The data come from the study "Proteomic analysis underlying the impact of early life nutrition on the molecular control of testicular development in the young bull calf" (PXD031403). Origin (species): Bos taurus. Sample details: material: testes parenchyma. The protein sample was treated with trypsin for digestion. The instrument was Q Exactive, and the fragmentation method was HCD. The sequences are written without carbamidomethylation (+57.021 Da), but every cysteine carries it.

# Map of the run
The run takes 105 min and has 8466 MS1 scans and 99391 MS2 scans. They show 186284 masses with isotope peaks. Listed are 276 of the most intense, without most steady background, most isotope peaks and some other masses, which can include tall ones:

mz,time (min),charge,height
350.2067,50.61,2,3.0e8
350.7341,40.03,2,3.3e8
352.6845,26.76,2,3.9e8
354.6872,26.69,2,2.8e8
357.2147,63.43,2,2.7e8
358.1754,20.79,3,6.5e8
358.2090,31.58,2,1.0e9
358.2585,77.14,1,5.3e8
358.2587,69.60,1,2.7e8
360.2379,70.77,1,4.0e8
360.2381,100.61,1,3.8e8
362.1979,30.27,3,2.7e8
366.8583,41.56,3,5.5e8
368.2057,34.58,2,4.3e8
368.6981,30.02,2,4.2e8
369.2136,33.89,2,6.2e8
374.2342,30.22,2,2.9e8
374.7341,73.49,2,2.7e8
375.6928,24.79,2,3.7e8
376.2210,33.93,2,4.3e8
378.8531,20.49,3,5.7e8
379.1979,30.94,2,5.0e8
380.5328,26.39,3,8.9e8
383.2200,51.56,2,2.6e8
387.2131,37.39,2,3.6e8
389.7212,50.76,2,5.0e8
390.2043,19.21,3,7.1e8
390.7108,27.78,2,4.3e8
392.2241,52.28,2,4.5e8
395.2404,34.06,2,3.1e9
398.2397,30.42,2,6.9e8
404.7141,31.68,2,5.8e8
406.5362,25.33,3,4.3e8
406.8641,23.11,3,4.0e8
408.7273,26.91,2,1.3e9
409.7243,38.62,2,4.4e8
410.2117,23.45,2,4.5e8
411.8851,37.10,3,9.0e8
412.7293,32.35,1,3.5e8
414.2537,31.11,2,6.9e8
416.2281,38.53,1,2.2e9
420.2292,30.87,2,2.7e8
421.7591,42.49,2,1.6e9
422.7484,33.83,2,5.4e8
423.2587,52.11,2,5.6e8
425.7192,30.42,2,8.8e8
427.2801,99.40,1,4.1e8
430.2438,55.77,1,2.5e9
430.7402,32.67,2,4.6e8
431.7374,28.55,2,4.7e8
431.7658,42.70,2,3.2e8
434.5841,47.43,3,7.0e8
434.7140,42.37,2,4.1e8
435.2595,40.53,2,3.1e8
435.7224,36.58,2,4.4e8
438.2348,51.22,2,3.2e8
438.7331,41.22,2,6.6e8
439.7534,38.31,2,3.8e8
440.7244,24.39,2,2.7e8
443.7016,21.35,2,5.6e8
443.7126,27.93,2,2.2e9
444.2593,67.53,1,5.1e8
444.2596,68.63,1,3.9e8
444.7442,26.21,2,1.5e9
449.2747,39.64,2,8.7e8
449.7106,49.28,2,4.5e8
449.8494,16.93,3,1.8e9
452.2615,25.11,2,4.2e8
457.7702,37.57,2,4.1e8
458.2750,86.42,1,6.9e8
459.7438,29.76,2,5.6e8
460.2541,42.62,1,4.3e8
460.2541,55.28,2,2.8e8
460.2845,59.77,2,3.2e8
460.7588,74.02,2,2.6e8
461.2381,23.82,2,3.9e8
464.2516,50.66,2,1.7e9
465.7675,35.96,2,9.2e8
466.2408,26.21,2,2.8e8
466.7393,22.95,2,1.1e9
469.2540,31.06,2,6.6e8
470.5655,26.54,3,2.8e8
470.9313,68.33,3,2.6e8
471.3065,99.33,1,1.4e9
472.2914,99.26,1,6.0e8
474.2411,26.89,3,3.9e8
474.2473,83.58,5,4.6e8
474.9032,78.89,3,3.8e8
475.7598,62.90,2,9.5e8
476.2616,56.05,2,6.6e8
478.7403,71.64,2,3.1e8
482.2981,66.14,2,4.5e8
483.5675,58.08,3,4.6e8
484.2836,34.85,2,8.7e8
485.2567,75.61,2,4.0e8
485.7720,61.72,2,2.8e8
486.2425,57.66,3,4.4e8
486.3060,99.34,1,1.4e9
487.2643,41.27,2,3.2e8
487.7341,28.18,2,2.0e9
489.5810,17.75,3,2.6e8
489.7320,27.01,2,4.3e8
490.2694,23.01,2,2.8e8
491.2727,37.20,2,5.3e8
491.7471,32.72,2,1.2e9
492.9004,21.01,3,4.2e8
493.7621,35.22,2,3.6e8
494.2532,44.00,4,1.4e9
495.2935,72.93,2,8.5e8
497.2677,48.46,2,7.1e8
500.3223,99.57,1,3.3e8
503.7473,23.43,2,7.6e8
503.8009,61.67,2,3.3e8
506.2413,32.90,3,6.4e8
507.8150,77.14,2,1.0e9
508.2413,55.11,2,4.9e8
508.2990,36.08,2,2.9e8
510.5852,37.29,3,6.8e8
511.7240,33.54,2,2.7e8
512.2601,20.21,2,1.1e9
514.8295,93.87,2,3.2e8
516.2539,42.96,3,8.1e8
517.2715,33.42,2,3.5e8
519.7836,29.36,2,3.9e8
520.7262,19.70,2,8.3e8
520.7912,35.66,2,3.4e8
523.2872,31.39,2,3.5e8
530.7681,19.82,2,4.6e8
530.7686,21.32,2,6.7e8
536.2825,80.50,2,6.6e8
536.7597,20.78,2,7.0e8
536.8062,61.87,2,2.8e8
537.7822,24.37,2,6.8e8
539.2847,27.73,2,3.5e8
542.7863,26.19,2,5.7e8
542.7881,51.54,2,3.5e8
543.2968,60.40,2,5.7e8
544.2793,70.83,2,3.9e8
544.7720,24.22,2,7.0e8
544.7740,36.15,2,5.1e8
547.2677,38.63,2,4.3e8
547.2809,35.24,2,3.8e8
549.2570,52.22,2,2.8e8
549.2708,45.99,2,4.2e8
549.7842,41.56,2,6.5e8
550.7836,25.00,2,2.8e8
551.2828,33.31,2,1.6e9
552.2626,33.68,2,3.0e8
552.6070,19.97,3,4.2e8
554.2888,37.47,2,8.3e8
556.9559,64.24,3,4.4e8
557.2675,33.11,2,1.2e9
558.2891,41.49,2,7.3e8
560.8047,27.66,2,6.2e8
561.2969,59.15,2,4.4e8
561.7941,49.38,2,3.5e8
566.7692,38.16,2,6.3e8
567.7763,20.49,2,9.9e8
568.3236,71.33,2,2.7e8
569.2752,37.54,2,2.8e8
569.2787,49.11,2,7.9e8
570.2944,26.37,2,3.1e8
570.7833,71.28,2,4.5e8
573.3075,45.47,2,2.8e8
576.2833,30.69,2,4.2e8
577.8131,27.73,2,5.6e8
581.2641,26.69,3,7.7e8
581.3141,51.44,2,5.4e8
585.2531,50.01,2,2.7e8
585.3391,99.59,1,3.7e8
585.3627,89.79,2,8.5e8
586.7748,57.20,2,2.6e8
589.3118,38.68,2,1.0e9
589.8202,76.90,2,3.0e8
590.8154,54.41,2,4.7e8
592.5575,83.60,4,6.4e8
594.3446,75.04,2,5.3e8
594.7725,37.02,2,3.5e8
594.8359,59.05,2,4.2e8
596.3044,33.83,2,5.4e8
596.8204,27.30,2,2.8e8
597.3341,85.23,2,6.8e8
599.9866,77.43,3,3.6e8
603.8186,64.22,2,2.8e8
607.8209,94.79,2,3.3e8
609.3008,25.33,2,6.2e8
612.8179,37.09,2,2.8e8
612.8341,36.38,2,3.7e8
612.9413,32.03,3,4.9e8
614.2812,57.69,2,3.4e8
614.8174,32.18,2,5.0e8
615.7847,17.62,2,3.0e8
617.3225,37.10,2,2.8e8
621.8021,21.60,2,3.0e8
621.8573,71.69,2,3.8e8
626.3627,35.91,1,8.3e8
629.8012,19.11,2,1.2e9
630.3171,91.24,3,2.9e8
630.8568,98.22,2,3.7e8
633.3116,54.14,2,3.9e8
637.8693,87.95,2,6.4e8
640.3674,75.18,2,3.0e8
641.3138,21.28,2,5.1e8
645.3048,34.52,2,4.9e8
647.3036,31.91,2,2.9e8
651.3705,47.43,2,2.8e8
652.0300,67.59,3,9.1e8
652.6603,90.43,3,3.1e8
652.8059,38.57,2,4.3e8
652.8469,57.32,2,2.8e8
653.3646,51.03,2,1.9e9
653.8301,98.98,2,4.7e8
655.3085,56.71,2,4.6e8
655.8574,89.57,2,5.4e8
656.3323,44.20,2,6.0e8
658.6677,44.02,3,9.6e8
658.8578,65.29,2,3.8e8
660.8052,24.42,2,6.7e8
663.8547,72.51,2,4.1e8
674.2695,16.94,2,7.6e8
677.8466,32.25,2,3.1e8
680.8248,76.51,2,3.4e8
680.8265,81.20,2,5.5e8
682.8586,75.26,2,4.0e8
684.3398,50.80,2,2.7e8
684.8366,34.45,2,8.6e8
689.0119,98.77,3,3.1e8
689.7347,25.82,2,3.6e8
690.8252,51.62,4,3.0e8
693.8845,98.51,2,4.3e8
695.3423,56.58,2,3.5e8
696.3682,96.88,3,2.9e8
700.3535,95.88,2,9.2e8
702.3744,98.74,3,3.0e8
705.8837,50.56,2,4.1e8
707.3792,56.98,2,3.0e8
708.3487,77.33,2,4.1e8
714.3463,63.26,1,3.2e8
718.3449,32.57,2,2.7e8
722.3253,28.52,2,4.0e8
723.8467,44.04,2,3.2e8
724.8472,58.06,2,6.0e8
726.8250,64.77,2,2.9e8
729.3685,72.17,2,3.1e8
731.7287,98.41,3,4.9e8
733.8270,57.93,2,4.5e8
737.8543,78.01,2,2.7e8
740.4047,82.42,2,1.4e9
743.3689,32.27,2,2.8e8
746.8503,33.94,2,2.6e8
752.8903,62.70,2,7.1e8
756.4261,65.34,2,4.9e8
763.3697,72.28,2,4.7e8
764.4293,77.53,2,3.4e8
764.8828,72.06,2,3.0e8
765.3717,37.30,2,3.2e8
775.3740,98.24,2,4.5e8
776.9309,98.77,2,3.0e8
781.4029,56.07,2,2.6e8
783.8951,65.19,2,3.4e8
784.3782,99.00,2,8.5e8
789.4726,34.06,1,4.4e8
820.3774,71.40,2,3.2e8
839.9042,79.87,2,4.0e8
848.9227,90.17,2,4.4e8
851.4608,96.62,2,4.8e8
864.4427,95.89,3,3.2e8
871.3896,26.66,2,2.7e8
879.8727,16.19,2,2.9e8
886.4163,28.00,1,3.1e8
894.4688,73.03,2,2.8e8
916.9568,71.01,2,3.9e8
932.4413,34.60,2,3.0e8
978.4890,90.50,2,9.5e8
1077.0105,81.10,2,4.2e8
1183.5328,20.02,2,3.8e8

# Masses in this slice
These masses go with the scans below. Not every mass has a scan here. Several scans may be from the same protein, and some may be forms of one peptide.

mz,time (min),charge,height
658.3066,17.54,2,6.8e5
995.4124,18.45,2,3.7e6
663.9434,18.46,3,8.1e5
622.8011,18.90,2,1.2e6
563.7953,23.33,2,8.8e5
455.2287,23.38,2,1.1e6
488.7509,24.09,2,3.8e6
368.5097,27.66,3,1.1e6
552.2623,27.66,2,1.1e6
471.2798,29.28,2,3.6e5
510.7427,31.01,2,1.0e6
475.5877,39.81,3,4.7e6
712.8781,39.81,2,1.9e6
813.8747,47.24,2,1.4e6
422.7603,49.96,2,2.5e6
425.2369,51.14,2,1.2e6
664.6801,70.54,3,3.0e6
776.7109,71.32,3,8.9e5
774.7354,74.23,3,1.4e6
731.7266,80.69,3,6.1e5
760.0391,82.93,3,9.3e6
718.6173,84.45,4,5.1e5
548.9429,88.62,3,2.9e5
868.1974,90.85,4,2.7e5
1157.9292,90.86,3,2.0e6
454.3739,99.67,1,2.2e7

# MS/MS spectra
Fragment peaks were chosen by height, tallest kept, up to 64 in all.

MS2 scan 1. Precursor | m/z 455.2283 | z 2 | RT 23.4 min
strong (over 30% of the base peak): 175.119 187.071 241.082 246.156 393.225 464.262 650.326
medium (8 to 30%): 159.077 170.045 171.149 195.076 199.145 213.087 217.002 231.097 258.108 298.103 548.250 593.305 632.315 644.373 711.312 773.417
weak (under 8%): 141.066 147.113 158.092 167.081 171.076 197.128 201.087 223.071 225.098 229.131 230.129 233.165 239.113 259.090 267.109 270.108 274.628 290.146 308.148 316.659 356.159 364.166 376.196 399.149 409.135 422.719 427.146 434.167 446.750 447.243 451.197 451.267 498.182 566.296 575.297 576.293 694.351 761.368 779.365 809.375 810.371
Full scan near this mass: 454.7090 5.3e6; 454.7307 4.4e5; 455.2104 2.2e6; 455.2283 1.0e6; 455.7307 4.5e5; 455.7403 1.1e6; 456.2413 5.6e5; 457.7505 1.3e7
Proposed peptide: VVYPSCGK
Estimated confidence: highly likely
Labelled peaks: y1 +K at 147.113, y3 +CG at 364.166, y4 +S at 451.197, y5 +P at 548.250, y5++ at 274.628, y6 +Y at 711.312, y6++ at 356.159, y7 +V at 810.371, b2 +VV at 199.145, y4-NH3 at 434.167, a2 at 171.149

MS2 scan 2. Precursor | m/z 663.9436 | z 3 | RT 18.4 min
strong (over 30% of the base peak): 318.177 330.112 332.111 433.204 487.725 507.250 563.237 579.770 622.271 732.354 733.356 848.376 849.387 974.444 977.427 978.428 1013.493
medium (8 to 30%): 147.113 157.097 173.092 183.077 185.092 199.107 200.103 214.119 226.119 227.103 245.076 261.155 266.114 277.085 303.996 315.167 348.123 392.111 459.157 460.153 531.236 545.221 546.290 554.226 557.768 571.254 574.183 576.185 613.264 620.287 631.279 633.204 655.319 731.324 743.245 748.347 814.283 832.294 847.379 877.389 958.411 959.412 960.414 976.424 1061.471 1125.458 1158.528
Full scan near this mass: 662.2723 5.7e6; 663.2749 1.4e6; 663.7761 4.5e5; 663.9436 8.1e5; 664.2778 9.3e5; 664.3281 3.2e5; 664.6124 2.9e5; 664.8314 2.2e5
Proposed peptide: AQDEDEGSPSPEQSEQEK
Estimated confidence: highly likely
Labelled peaks: y1 +K at 147.113, y5 at 620.287, y6 +Q at 748.347, y7 +E at 877.389, y8 +P at 974.444, y8++ at 487.725, y9 +S at 1061.471, y9++ at 531.236, y10 +P at 1158.528, y10++ at 579.770, b2 +AQ at 200.103, b8 at 832.294, y6-NH3 at 731.324, y10-NH3++ at 571.254, b2-NH3 at 183.077, b8-H2O at 814.283

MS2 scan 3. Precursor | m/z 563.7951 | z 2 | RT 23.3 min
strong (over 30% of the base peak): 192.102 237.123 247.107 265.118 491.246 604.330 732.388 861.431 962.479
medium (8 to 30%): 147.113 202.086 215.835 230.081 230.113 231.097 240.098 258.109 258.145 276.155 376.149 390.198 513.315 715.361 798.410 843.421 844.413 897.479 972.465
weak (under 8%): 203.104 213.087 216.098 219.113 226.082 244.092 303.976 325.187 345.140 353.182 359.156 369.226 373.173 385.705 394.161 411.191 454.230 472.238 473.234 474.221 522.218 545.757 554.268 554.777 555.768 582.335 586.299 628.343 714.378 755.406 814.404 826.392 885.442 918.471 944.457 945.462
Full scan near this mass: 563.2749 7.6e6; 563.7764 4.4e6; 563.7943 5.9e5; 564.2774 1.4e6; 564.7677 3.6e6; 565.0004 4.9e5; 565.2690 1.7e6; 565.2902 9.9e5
Proposed peptide: TQVSEAAAPPR
Estimated confidence: highly likely
Labelled peaks: y3 +PPR at 369.226, y6 +AAA at 582.335, y8 +SE at 798.410, y9 +V at 897.479, b2 +TQ at 230.113, b2-NH3 at 213.087

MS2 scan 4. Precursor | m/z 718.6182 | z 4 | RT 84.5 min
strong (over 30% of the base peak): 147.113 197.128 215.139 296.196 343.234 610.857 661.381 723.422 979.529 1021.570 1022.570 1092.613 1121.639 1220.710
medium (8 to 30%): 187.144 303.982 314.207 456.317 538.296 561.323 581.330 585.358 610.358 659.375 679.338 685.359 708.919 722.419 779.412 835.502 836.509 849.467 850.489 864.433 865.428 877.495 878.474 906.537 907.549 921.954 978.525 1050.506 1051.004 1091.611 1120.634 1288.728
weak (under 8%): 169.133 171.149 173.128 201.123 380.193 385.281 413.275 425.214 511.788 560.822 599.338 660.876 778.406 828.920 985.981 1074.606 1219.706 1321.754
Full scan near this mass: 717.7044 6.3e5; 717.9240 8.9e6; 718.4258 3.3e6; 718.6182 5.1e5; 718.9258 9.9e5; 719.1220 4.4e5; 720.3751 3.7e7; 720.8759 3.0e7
Proposed peptide: LAYGAGRDEVRPEEIADQELAEALQK
Estimated confidence: highly likely
Labelled peaks: y1 +K at 147.113, y6 at 659.375, b15++ at 828.920, b16++ +A at 864.433, b17++ +D at 921.954, b18++ +Q at 985.981, b19++ +E at 1050.506, b19++ iso1 at 1051.004

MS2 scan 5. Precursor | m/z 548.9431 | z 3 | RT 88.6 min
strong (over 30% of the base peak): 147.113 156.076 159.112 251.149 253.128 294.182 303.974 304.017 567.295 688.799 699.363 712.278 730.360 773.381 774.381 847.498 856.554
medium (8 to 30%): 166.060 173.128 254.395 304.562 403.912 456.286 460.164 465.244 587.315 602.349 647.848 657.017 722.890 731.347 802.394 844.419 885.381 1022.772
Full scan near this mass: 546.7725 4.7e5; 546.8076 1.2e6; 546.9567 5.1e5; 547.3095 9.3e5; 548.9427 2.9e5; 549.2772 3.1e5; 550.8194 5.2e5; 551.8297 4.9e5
Proposed peptide: KVDIMADAAYCIFK
Estimated confidence: almost certain
Labelled peaks: y1 +K at 147.113, y2 +F at 294.182, y4 +CI at 567.295, y5 +Y at 730.360, b4 at 456.286, b5 +M at 587.315, b7 +AD at 773.381, b8 +A at 844.419

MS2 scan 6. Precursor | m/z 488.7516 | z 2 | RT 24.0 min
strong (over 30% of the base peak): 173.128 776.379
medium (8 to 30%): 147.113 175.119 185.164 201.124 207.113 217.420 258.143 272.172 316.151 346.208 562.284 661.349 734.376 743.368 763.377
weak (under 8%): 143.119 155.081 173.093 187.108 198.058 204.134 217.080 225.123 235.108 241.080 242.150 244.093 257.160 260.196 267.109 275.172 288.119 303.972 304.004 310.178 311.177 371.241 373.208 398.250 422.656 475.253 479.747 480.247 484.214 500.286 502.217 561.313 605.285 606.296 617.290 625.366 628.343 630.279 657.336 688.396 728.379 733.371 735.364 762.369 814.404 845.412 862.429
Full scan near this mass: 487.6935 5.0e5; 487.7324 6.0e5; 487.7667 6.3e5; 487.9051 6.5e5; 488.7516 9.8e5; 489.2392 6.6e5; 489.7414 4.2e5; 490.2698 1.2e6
Proposed peptide: SIDVSEAQK
Estimated confidence: almost certain
Labelled peaks: y1 +K at 147.113, y2 +Q at 275.172, y3 +A at 346.208, y4 +E at 475.253, y5 +S at 562.284, y6 +V at 661.349, y7 +D at 776.379, b2 +SI at 201.124, b3 +D at 316.151, y2-H2O at 257.160, y2-NH3 at 258.143, a2 at 173.128, precursor-H2O++ at 479.747, int(VS) at 187.108, int(SE) at 217.080, int(SEA) at 288.119

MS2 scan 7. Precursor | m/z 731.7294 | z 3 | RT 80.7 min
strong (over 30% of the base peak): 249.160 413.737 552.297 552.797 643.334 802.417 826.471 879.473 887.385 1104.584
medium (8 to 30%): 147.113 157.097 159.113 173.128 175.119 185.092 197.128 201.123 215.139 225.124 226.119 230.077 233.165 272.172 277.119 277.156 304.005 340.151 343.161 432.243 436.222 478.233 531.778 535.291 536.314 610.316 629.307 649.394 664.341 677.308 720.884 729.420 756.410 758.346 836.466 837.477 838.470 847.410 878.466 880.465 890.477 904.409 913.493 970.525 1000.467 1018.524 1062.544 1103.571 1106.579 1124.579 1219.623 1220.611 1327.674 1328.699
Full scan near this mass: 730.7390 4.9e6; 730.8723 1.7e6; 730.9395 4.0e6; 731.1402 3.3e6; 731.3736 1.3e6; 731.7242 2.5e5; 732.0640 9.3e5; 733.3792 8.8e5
Proposed peptide: TPSPLVLEGTEVGSPPLSPSTK
Estimated confidence: highly likely
Labelled peaks: y1 +K at 147.113, y4 +PST at 432.243, y7 +PLS at 729.420, y8 +P at 826.471, y8++ at 413.737, y9 +S at 913.493, y10 +G at 970.525, y11++ +V at 535.291, b8 at 837.477, b11 +GTE at 1124.579, b11-H2O at 1106.579
Probable co-eluting peptide: GEFELEEFYSGR (2+, m/z 731.83): y1 at 175.119, y5 at 629.307, y6 at 758.346, y7 at 887.385, y8 at 1000.467

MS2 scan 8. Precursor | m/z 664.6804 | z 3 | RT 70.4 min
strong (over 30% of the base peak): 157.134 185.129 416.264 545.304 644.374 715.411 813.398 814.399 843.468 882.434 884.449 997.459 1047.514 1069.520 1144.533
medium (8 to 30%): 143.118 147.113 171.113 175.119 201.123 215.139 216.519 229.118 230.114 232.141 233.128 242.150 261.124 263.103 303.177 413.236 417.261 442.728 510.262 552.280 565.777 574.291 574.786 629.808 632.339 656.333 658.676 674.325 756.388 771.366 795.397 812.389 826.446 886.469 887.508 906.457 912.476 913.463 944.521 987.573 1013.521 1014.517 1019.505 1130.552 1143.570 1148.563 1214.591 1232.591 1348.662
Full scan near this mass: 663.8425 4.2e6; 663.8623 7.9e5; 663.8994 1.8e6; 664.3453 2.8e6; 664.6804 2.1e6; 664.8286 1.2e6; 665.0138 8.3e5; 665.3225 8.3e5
Proposed peptide: IDERLEQYTQAVEIAGR as its M+1 isotope
Estimated confidence: almost certain
Labelled peaks: y1 +R at 175.119, y2 +G at 232.141, y3 +A at 303.177, y4 +I at 416.264, y5 +E at 545.304, y6 +V at 644.374, y7 +A at 715.411, y8 +Q at 843.468, y9 +T at 944.521, b2 +ID at 229.118, b6 at 756.388, b7 +Q at 884.449, b7++ at 442.728, b8 +Y at 1047.514, b9 +T at 1148.563, b9++ at 574.786, b11++ +QA at 674.325, y8-NH3 at 826.446, y8-H2O++ at 413.236, b9-H2O at 1130.552, b9-H2O++ at 565.777, b10-H2O++ at 629.808, a2 at 201.123, precursor-NH3+++ at 658.676, int(AV-CO) at 143.118, int(IA-CO) at 157.134, int(AV) at 171.113, int(IA) at 185.129, int(TQ) at 230.114, int(IAG) at 242.150

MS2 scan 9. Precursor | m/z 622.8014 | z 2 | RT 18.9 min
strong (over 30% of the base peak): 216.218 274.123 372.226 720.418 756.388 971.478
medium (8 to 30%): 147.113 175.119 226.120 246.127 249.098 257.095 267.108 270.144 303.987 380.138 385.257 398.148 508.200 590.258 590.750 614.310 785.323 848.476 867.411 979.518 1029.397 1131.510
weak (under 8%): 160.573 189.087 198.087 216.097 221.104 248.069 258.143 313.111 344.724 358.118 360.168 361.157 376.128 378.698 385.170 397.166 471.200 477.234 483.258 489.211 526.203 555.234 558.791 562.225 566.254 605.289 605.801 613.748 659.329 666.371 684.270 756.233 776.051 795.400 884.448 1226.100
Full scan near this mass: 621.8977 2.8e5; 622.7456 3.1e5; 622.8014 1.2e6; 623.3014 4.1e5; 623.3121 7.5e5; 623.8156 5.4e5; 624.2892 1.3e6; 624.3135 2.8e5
Proposed peptide: ICSQPSAEPQK
Estimated confidence: almost certain
Labelled peaks: y1 +K at 147.113, y3 +PQ at 372.226, y6 +SAE at 659.329, y7 +P at 756.388, y7++ at 378.698, y8 +Q at 884.448, y9 +S at 971.478, y10 +C at 1131.510, y10++ at 566.254, b2 +IC at 274.123, b3 +S at 361.157, b4 +Q at 489.211, y2-NH3 at 258.143, y4-H2O at 483.258, y8-NH3 at 867.411, y9-H2O++ at 477.234, b4-H2O at 471.200, a2 at 246.127, int(SQ-H2O) at 198.087, int(SQ) at 216.097, int(QP) at 226.120, int(CS) at 248.069, int(CSQ-H2O) at 358.118, int(CSQ) at 376.128, int(PSAE) at 385.170

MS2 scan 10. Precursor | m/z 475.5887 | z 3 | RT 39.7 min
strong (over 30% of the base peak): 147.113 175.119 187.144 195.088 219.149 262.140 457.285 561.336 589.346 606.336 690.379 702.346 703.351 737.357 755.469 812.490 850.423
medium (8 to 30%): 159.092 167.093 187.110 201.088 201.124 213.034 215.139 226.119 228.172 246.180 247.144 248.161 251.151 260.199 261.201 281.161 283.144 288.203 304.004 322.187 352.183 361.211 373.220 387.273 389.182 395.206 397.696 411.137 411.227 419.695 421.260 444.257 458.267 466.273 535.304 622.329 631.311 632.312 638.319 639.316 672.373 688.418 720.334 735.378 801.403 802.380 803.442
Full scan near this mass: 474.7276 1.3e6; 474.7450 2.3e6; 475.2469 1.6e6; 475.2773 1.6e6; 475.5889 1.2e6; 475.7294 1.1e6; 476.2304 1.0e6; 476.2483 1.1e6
Proposed peptide: LHAVNAEESSVLR
Estimated confidence: almost certain
Labelled peaks: y1 +R at 175.119, y2 +L at 288.203, y3 +V at 387.273, y5 +SS at 561.336, y6 +E at 690.379, b2 +LH at 251.151, b3 +A at 322.187, b4 +V at 421.260, b5 +N at 535.304, b6 +A at 606.336, b7 +E at 735.378, y6-H2O at 672.373
Probable co-eluting peptide: VFAGYYTK (2+, m/z 474.74): y1 at 147.113, b2 at 247.144, y2 at 248.161, y3 at 411.227, y5 at 631.311, y6 at 702.346, b7 at 802.380

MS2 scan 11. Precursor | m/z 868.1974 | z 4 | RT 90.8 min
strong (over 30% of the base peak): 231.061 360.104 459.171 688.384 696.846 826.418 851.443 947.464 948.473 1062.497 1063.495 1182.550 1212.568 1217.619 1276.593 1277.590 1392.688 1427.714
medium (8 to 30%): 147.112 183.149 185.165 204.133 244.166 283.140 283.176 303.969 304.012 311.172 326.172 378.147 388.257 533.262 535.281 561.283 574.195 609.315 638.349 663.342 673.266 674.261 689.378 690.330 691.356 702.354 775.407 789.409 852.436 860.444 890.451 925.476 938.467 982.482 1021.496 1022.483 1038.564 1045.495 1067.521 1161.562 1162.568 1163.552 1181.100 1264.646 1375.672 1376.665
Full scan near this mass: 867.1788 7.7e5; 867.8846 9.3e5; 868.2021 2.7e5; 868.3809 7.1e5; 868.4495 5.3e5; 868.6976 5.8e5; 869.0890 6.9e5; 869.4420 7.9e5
Proposed peptide: VIQAQTAFSANPANPAILSEASAPVSQDGNLYPK
Estimated confidence: about even
Labelled peaks: y1 +K at 147.112, y2 +P at 244.166, y9 at 1021.496, y11 +PV at 1217.619, y11++ at 609.315, y13 +SA at 1375.672, a2 at 185.165, y13 iso1 at 1376.665
Probable co-eluting peptide: RGFEVVYMTEPIDEYCVQQLK (3+, m/z 868.76): y3 at 388.257, b7 at 851.443, b8 at 982.482, y8 at 1067.521, y9 at 1182.550, b10 at 1212.568, y11 at 1392.688

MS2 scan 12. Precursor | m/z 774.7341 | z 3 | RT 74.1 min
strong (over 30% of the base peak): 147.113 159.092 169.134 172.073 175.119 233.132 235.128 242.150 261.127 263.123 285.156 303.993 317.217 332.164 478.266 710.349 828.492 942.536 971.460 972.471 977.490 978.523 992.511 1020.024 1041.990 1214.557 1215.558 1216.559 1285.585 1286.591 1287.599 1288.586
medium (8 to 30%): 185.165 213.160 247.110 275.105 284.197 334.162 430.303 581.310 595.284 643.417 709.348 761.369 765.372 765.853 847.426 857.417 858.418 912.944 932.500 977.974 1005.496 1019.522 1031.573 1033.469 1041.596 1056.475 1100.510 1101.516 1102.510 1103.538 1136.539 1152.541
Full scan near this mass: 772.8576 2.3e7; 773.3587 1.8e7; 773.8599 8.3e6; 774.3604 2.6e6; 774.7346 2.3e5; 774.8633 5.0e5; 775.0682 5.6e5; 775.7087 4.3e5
Proposed peptide: NGLLTEHNICEVNGQNVIGLK
Estimated confidence: almost certain
Labelled peaks: y1 +K at 147.113, y3 +GL at 317.217, y4 +I at 430.303, y6 +NV at 643.417, y8 +GQ at 828.492, y9 +N at 942.536, y10 +V at 1041.596, y18++ at 1019.522, b2 +NG at 172.073, b3 +L at 285.156, b9 at 992.511, b10 +C at 1152.541, int(GLL) at 284.197, y18++ iso1 at 1020.024

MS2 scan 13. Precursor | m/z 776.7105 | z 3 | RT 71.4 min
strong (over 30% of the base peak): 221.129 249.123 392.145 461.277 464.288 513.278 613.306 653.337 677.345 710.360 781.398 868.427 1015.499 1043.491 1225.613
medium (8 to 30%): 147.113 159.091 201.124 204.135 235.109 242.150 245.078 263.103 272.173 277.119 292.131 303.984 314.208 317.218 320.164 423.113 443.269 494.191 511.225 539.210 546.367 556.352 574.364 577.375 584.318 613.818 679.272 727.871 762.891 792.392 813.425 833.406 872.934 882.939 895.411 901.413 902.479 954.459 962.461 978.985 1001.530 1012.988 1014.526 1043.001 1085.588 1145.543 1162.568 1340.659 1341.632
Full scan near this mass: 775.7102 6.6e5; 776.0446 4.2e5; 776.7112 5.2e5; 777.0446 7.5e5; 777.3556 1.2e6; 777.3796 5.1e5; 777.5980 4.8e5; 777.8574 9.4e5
Proposed peptide: TFATYGYALDPSLDNHQVSTK
Estimated confidence: highly likely
Labelled peaks: y1 +K at 147.113, y7 at 813.425, y11 at 1225.613, y11++ at 613.306, y12 +D at 1340.659, y14++ +AL at 762.891, y16++ +GY at 872.934, y17++ +Y at 954.459, b2 +TF at 249.123, b3 +A at 320.164, a2 at 221.129

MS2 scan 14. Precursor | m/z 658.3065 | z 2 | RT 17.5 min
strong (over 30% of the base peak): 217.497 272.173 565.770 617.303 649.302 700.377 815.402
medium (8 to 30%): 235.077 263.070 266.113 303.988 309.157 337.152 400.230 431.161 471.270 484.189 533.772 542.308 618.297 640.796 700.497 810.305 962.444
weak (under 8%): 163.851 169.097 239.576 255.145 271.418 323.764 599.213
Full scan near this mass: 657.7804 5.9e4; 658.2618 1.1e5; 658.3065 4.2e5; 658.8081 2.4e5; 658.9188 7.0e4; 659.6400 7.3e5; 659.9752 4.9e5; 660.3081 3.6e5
Proposed peptide: QGPAM[Oxidation]DGTAAQPR
Estimated confidence: almost certain
Labelled peaks: y2 +PR at 272.173, y3 +Q at 400.230, y4 +A at 471.270, y5 +A at 542.308, y7 +GT at 700.377, y8 +D at 815.402, y9 +M[Oxidation] at 962.444, y11++ +PA at 565.770, y11-CH4SO++ at 533.772, b3-NH3 at 266.113, b4-NH3 at 337.152, b5-NH3 at 484.189, b6-NH3 at 599.213, a3 at 255.145, precursor-H2O++ at 649.302, int(PA) at 169.097, int(M[Oxidation]D-CO) at 235.077, int(M[Oxidation]D) at 263.070, int(PAM[Oxidation]D) at 431.161

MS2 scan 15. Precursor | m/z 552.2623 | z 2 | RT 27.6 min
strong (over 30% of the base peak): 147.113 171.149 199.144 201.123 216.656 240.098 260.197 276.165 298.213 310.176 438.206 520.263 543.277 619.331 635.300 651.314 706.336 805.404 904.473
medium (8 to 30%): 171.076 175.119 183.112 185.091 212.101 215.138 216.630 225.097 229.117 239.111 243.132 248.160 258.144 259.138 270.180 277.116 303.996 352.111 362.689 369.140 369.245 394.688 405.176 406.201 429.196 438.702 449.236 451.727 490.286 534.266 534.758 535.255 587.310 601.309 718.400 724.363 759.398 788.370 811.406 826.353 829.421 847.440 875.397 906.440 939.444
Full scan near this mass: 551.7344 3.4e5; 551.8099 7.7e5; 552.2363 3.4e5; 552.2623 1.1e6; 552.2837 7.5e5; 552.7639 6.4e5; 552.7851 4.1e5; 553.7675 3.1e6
Proposed peptide: DLSHSIM[Oxidation]ER
Estimated confidence: highly likely
Labelled peaks: y1 +R at 175.119, y5 at 651.314, y6 +H at 788.370, y6++ at 394.688, y7 +S at 875.397, y7++ at 438.206, b2 +DL at 229.117, y5-CH4SO at 587.310, y6-CH4SO++ at 362.689, y7-CH4SO at 811.406, y7-H2O++ at 429.196, a2 at 201.123, precursor-CH4SO++ at 520.263
Probable co-eluting peptide: VVVVAGETGSGK (2+, m/z 551.81): y1 at 147.113, b2 at 199.144, b3 at 298.213, y5 at 449.236, y7 at 635.300, y8 at 706.336, y9 at 805.404, y10 at 904.473

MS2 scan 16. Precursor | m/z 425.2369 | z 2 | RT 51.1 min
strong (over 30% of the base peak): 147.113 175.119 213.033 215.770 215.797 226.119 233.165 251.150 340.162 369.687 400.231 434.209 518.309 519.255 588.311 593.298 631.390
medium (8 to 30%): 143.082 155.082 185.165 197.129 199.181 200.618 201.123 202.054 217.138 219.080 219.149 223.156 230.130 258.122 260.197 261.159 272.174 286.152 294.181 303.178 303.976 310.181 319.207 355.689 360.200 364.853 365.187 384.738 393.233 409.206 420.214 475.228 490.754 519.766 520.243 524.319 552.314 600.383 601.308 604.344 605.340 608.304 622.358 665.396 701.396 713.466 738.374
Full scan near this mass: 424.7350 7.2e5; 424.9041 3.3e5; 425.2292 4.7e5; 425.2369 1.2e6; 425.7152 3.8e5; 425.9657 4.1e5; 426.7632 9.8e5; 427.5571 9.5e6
Proposed peptide: AM[Oxidation]LFVPR
Estimated confidence: more likely than not
Labelled peaks: y1 +R at 175.119, y2 +P at 272.174, y4 +FV at 518.309, y5 +L at 631.390, b2 +AM[Oxidation] at 219.080, b2-CH4SO at 155.082

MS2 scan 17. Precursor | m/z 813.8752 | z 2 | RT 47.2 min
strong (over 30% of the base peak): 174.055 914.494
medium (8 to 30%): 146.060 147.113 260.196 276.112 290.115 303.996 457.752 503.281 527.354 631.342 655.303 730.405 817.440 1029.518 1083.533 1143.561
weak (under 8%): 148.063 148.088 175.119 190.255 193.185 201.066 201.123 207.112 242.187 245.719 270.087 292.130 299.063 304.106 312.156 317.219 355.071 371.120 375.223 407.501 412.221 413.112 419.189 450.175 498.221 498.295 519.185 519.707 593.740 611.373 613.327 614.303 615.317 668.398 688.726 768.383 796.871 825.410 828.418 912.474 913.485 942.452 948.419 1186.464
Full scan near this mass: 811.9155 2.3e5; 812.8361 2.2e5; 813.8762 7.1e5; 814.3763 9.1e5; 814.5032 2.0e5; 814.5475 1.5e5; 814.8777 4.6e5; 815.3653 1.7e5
Proposed peptide: no confident match

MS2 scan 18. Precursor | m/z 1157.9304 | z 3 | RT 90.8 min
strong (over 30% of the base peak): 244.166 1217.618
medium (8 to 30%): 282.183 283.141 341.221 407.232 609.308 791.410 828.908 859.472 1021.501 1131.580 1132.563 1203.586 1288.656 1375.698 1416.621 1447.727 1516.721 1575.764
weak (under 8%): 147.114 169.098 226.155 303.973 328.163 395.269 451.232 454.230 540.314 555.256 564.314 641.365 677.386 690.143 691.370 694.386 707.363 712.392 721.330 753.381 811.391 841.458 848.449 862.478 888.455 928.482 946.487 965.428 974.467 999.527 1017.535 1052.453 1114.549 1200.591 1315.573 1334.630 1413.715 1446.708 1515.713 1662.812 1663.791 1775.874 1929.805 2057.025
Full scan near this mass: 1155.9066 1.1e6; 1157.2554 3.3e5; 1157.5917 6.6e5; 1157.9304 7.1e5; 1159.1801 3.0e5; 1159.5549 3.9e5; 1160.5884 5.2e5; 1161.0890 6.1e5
Proposed peptide: VIQAQTAFSANPANPAILSEASAPVSQDGNLYPK as its M+2 isotope
Estimated confidence: almost certain
Labelled peaks: y1 +K at 147.114, y2 +P at 244.166, y3 +Y at 407.232, y6 +GNL at 691.370, y9 +SQD at 1021.501, y11 +PV at 1217.618, y11++ at 609.308, y12 +A at 1288.656, y13 +S at 1375.698, y14 +A at 1446.708, y15 +E at 1575.764, y16 +S at 1662.812, y17 +L at 1775.874, y17++ at 888.455, y20 +PAI at 2057.025, b3 +VIQ at 341.221, b5 +AQ at 540.314, b6 +T at 641.365, b7 +A at 712.392, b8 +F at 859.472, b9 +S at 946.487, b10 +A at 1017.535, b11 +N at 1131.580, b14 +PAN at 1413.715, y2-H2O at 226.155, y11-NH3 at 1200.591, b7-H2O at 694.386, b8-H2O at 841.458, b9-H2O at 928.482, b10-H2O at 999.527, b11-NH3 at 1114.549, int(PA) at 169.098, int(PAI) at 282.183, int(ANP) at 283.141, int(QAQ) at 328.163, int(PAIL) at 395.269, int(PANPA) at 451.232, int(PANPAI) at 564.314

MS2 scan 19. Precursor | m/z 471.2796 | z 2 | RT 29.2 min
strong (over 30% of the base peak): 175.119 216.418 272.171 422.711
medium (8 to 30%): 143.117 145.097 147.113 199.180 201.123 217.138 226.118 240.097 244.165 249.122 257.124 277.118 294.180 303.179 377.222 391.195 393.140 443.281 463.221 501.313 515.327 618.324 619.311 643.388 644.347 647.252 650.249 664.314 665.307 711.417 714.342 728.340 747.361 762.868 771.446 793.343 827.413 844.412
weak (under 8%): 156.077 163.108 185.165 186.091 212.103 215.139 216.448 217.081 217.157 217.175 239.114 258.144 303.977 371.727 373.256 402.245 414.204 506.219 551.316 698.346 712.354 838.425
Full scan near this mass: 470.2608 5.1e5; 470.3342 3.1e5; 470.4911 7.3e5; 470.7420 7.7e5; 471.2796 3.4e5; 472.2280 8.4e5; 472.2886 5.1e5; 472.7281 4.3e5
Proposed peptide: AVQQLVQR
Estimated confidence: highly likely
Labelled peaks: y1 +R at 175.119, y2 +Q at 303.179, y3 +V at 402.245, y4 +L at 515.327, y5 +Q at 643.388, y6 +Q at 771.446, a2 at 143.117

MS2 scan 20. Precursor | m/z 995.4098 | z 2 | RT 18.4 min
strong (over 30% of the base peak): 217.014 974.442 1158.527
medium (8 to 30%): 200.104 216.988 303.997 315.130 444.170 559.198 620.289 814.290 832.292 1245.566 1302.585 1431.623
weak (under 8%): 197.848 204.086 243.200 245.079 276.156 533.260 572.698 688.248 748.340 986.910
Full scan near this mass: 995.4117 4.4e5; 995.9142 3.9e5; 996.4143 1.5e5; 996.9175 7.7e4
Same neutral mass as scan 2, in a different charge state and at about the same time. Recurring here: scan 2's b2, b8, y5, y6, y8 and y10.
Proposed peptide: AQDEDEGSPSPEQSEQEK
Estimated confidence: almost certain
Labelled peaks: y2 +EK at 276.156, y4 +EQ at 533.260, y5 +S at 620.289, y6 +Q at 748.340, y8 +PE at 974.442, y10 +PS at 1158.527, y11 +S at 1245.566, y12 +G at 1302.585, y13 +E at 1431.623, b2 +AQ at 200.104, b3 +D at 315.130, b4 +E at 444.170, b5 +D at 559.198, b6 +E at 688.248, b8 +GS at 832.292, b8-H2O at 814.290, precursor-NH3++ at 986.910, int(DE) at 245.079

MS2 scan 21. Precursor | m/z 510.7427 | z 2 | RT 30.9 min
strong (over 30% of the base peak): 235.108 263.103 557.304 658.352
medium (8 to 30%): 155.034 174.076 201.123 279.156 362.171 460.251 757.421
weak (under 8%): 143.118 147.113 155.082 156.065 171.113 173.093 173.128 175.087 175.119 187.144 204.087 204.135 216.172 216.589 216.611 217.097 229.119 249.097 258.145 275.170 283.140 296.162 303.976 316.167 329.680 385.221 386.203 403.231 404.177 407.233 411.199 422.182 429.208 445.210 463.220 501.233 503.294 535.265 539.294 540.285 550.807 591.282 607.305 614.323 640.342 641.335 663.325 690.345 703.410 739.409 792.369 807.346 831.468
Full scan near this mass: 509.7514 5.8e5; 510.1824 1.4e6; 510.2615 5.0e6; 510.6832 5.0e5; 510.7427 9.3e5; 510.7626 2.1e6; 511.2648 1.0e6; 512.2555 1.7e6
Proposed peptide: DIEQICSR
Estimated confidence: highly likely
Labelled peaks: y1 +R at 175.119, y3 +CS at 422.182, y4 +I at 535.265, y5 +Q at 663.325, y6 +E at 792.369, b2 +DI at 229.119, a2 at 201.123
Probable co-eluting peptide: DFVTPGQQK (2+, m/z 510.26): y1 at 147.113, b2 at 263.103, y2 at 275.170, b3 at 362.171, y3 at 403.231, y4 at 460.251, b4 at 463.220, y5 at 557.304, y6 at 658.352, y7 at 757.421

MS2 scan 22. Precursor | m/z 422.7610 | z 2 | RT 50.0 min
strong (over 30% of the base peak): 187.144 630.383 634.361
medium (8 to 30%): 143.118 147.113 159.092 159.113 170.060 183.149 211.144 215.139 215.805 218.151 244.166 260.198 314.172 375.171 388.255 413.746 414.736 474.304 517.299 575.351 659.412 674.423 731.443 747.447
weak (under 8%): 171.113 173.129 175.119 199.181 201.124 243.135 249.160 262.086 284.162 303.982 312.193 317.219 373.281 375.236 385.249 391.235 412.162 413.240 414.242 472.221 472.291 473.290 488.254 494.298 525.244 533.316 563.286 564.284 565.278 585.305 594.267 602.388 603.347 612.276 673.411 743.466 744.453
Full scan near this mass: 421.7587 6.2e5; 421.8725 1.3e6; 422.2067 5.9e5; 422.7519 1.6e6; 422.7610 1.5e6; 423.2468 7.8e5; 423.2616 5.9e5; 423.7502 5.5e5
Proposed peptide: TLLEAVAK
Estimated confidence: almost certain
Labelled peaks: y1 +K at 147.113, y2 +A at 218.151, y3 +V at 317.219, y4 +A at 388.255, y5 +E at 517.299, y6 +L at 630.383, y7 +L at 743.466, b2 +TL at 215.139, y2-NH3 at 201.124, a2 at 187.144, int(LEA) at 314.172, int(LEAV) at 413.240

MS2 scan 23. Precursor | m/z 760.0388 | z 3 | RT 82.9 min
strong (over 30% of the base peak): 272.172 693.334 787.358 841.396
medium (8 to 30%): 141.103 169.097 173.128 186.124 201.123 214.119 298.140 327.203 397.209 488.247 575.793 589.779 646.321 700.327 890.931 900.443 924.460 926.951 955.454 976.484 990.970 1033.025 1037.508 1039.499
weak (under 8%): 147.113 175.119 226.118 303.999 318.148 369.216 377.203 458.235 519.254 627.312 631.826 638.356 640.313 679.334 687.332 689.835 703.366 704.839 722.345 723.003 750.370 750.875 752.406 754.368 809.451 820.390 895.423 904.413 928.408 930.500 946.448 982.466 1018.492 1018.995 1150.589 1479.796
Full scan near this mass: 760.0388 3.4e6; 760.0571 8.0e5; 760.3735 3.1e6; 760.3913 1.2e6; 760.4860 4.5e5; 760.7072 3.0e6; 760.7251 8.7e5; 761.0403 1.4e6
Proposed peptide: LSPAEVCLEELHLSPDSEPR
Estimated confidence: almost certain
Labelled peaks: y1 +R at 175.119, y2 +P at 272.172, y4 +SE at 488.247, y6 +PD at 700.327, y7 +S at 787.358, y8 +L at 900.443, y9 +H at 1037.508, y9++ at 519.254, y10 +L at 1150.589, y10++ at 575.793, y11++ +E at 640.313, y12++ +E at 704.839, y14++ +CL at 841.396, y15++ +V at 890.931, y16++ +E at 955.454, y17++ +A at 990.970, y18++ +P at 1039.499, y18+++ at 693.334, y19+++ +S at 722.345, b2 +LS at 201.123, b4 +PA at 369.216, b12++ at 689.835, y16-H2O++ at 946.448, y17-NH3++ at 982.466, a2 at 173.128, precursor-NH3+++ at 754.368, int(PA-CO) at 141.103, int(PA) at 169.097, int(PAE) at 298.140, int(PAEV) at 397.209

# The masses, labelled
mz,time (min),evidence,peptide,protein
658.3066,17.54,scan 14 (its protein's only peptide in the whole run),QGPAM[Oxidation]DGTAAQPR,PDPK1 (rests on one peptide)
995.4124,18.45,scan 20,AQDEDEGSPSPEQSEQEK,LSP1
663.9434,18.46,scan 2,AQDEDEGSPSPEQSEQEK,LSP1
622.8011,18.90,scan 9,ICSQPSAEPQK,SURF6
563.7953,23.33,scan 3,TQVSEAAAPPR,SURF6
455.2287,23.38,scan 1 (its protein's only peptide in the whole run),VVYPSCGK,CFH (rests on one peptide)
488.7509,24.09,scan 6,SIDVSEAQK,XDH
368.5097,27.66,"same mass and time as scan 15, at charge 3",DLSHSIM[Oxidation]ER,XDH
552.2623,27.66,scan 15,DLSHSIM[Oxidation]ER,XDH
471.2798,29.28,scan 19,AVQQLVQR,XPNPEP3
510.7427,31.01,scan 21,DIEQICSR,XPNPEP3
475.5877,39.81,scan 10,LHAVNAEESSVLR,ECI2
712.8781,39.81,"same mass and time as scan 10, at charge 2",LHAVNAEESSVLR,ECI2
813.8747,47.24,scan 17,unknown,-
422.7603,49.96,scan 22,TLLEAVAK,XDH
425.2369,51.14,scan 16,AM[Oxidation]LFVPR (uncertain),"XPNPEP3, if the peptide is right"
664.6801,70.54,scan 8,IDERLEQYTQAVEIAGR as its M+1 isotope,LSP1
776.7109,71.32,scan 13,TFATYGYALDPSLDNHQVSTK,CDC40
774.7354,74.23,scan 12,NGLLTEHNICEVNGQNVIGLK,SDCBP
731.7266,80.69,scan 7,TPSPLVLEGTEVGSPPLSPSTK,LSP1
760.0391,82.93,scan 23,LSPAEVCLEELHLSPDSEPR,LSP1
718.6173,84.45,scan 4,LAYGAGRDEVRPEEIADQELAEALQK,DDI2
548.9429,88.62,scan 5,KVDIMADAAYCIFK,HSDL2
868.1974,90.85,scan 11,VIQAQTAFSANPANPAILSEASAPVSQDGNLYPK (uncertain),"SDCBP, if the peptide is right"
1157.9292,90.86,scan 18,VIQAQTAFSANPANPAILSEASAPVSQDGNLYPK as its M+2 isotope,SDCBP
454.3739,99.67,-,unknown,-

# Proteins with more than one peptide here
- Scans 2, 7, 8, 20 and 23: 4 peptides of Lymphocyte specific protein 1 (LSP1, A0AAA9S939). These scans cover residues 222-239, 311-330, 371-392 and 422-438 of its 534 residues.
- Scans 3 and 9: 2 peptides of Surfeit locus protein 6 (SURF6, Q0VCY3). These scans cover residues 18-28 and 35-45 of its 353 residues.
- Scans 6, 15 and 22: 3 peptides of Xanthine dehydrogenase/oxidase (XDH, P80457). These scans cover residues 311-318, 619-627 and 872-880 of its 1332 residues.
- Scans 12 and 18: 2 peptides of Syndecan binding protein (SDCBP, A0AAA9SP21). These scans cover residues 77-110 and 292-312 of its 360 residues. Scan 11 may belong here too.
- Scans 19 and 21: 2 peptides of Xaa-Pro aminopeptidase 3 (XPNPEP3, A0AAA9SIA3). These scans cover residues 235-242 and 498-505 of its 507 residues. Scan 16 may belong here too.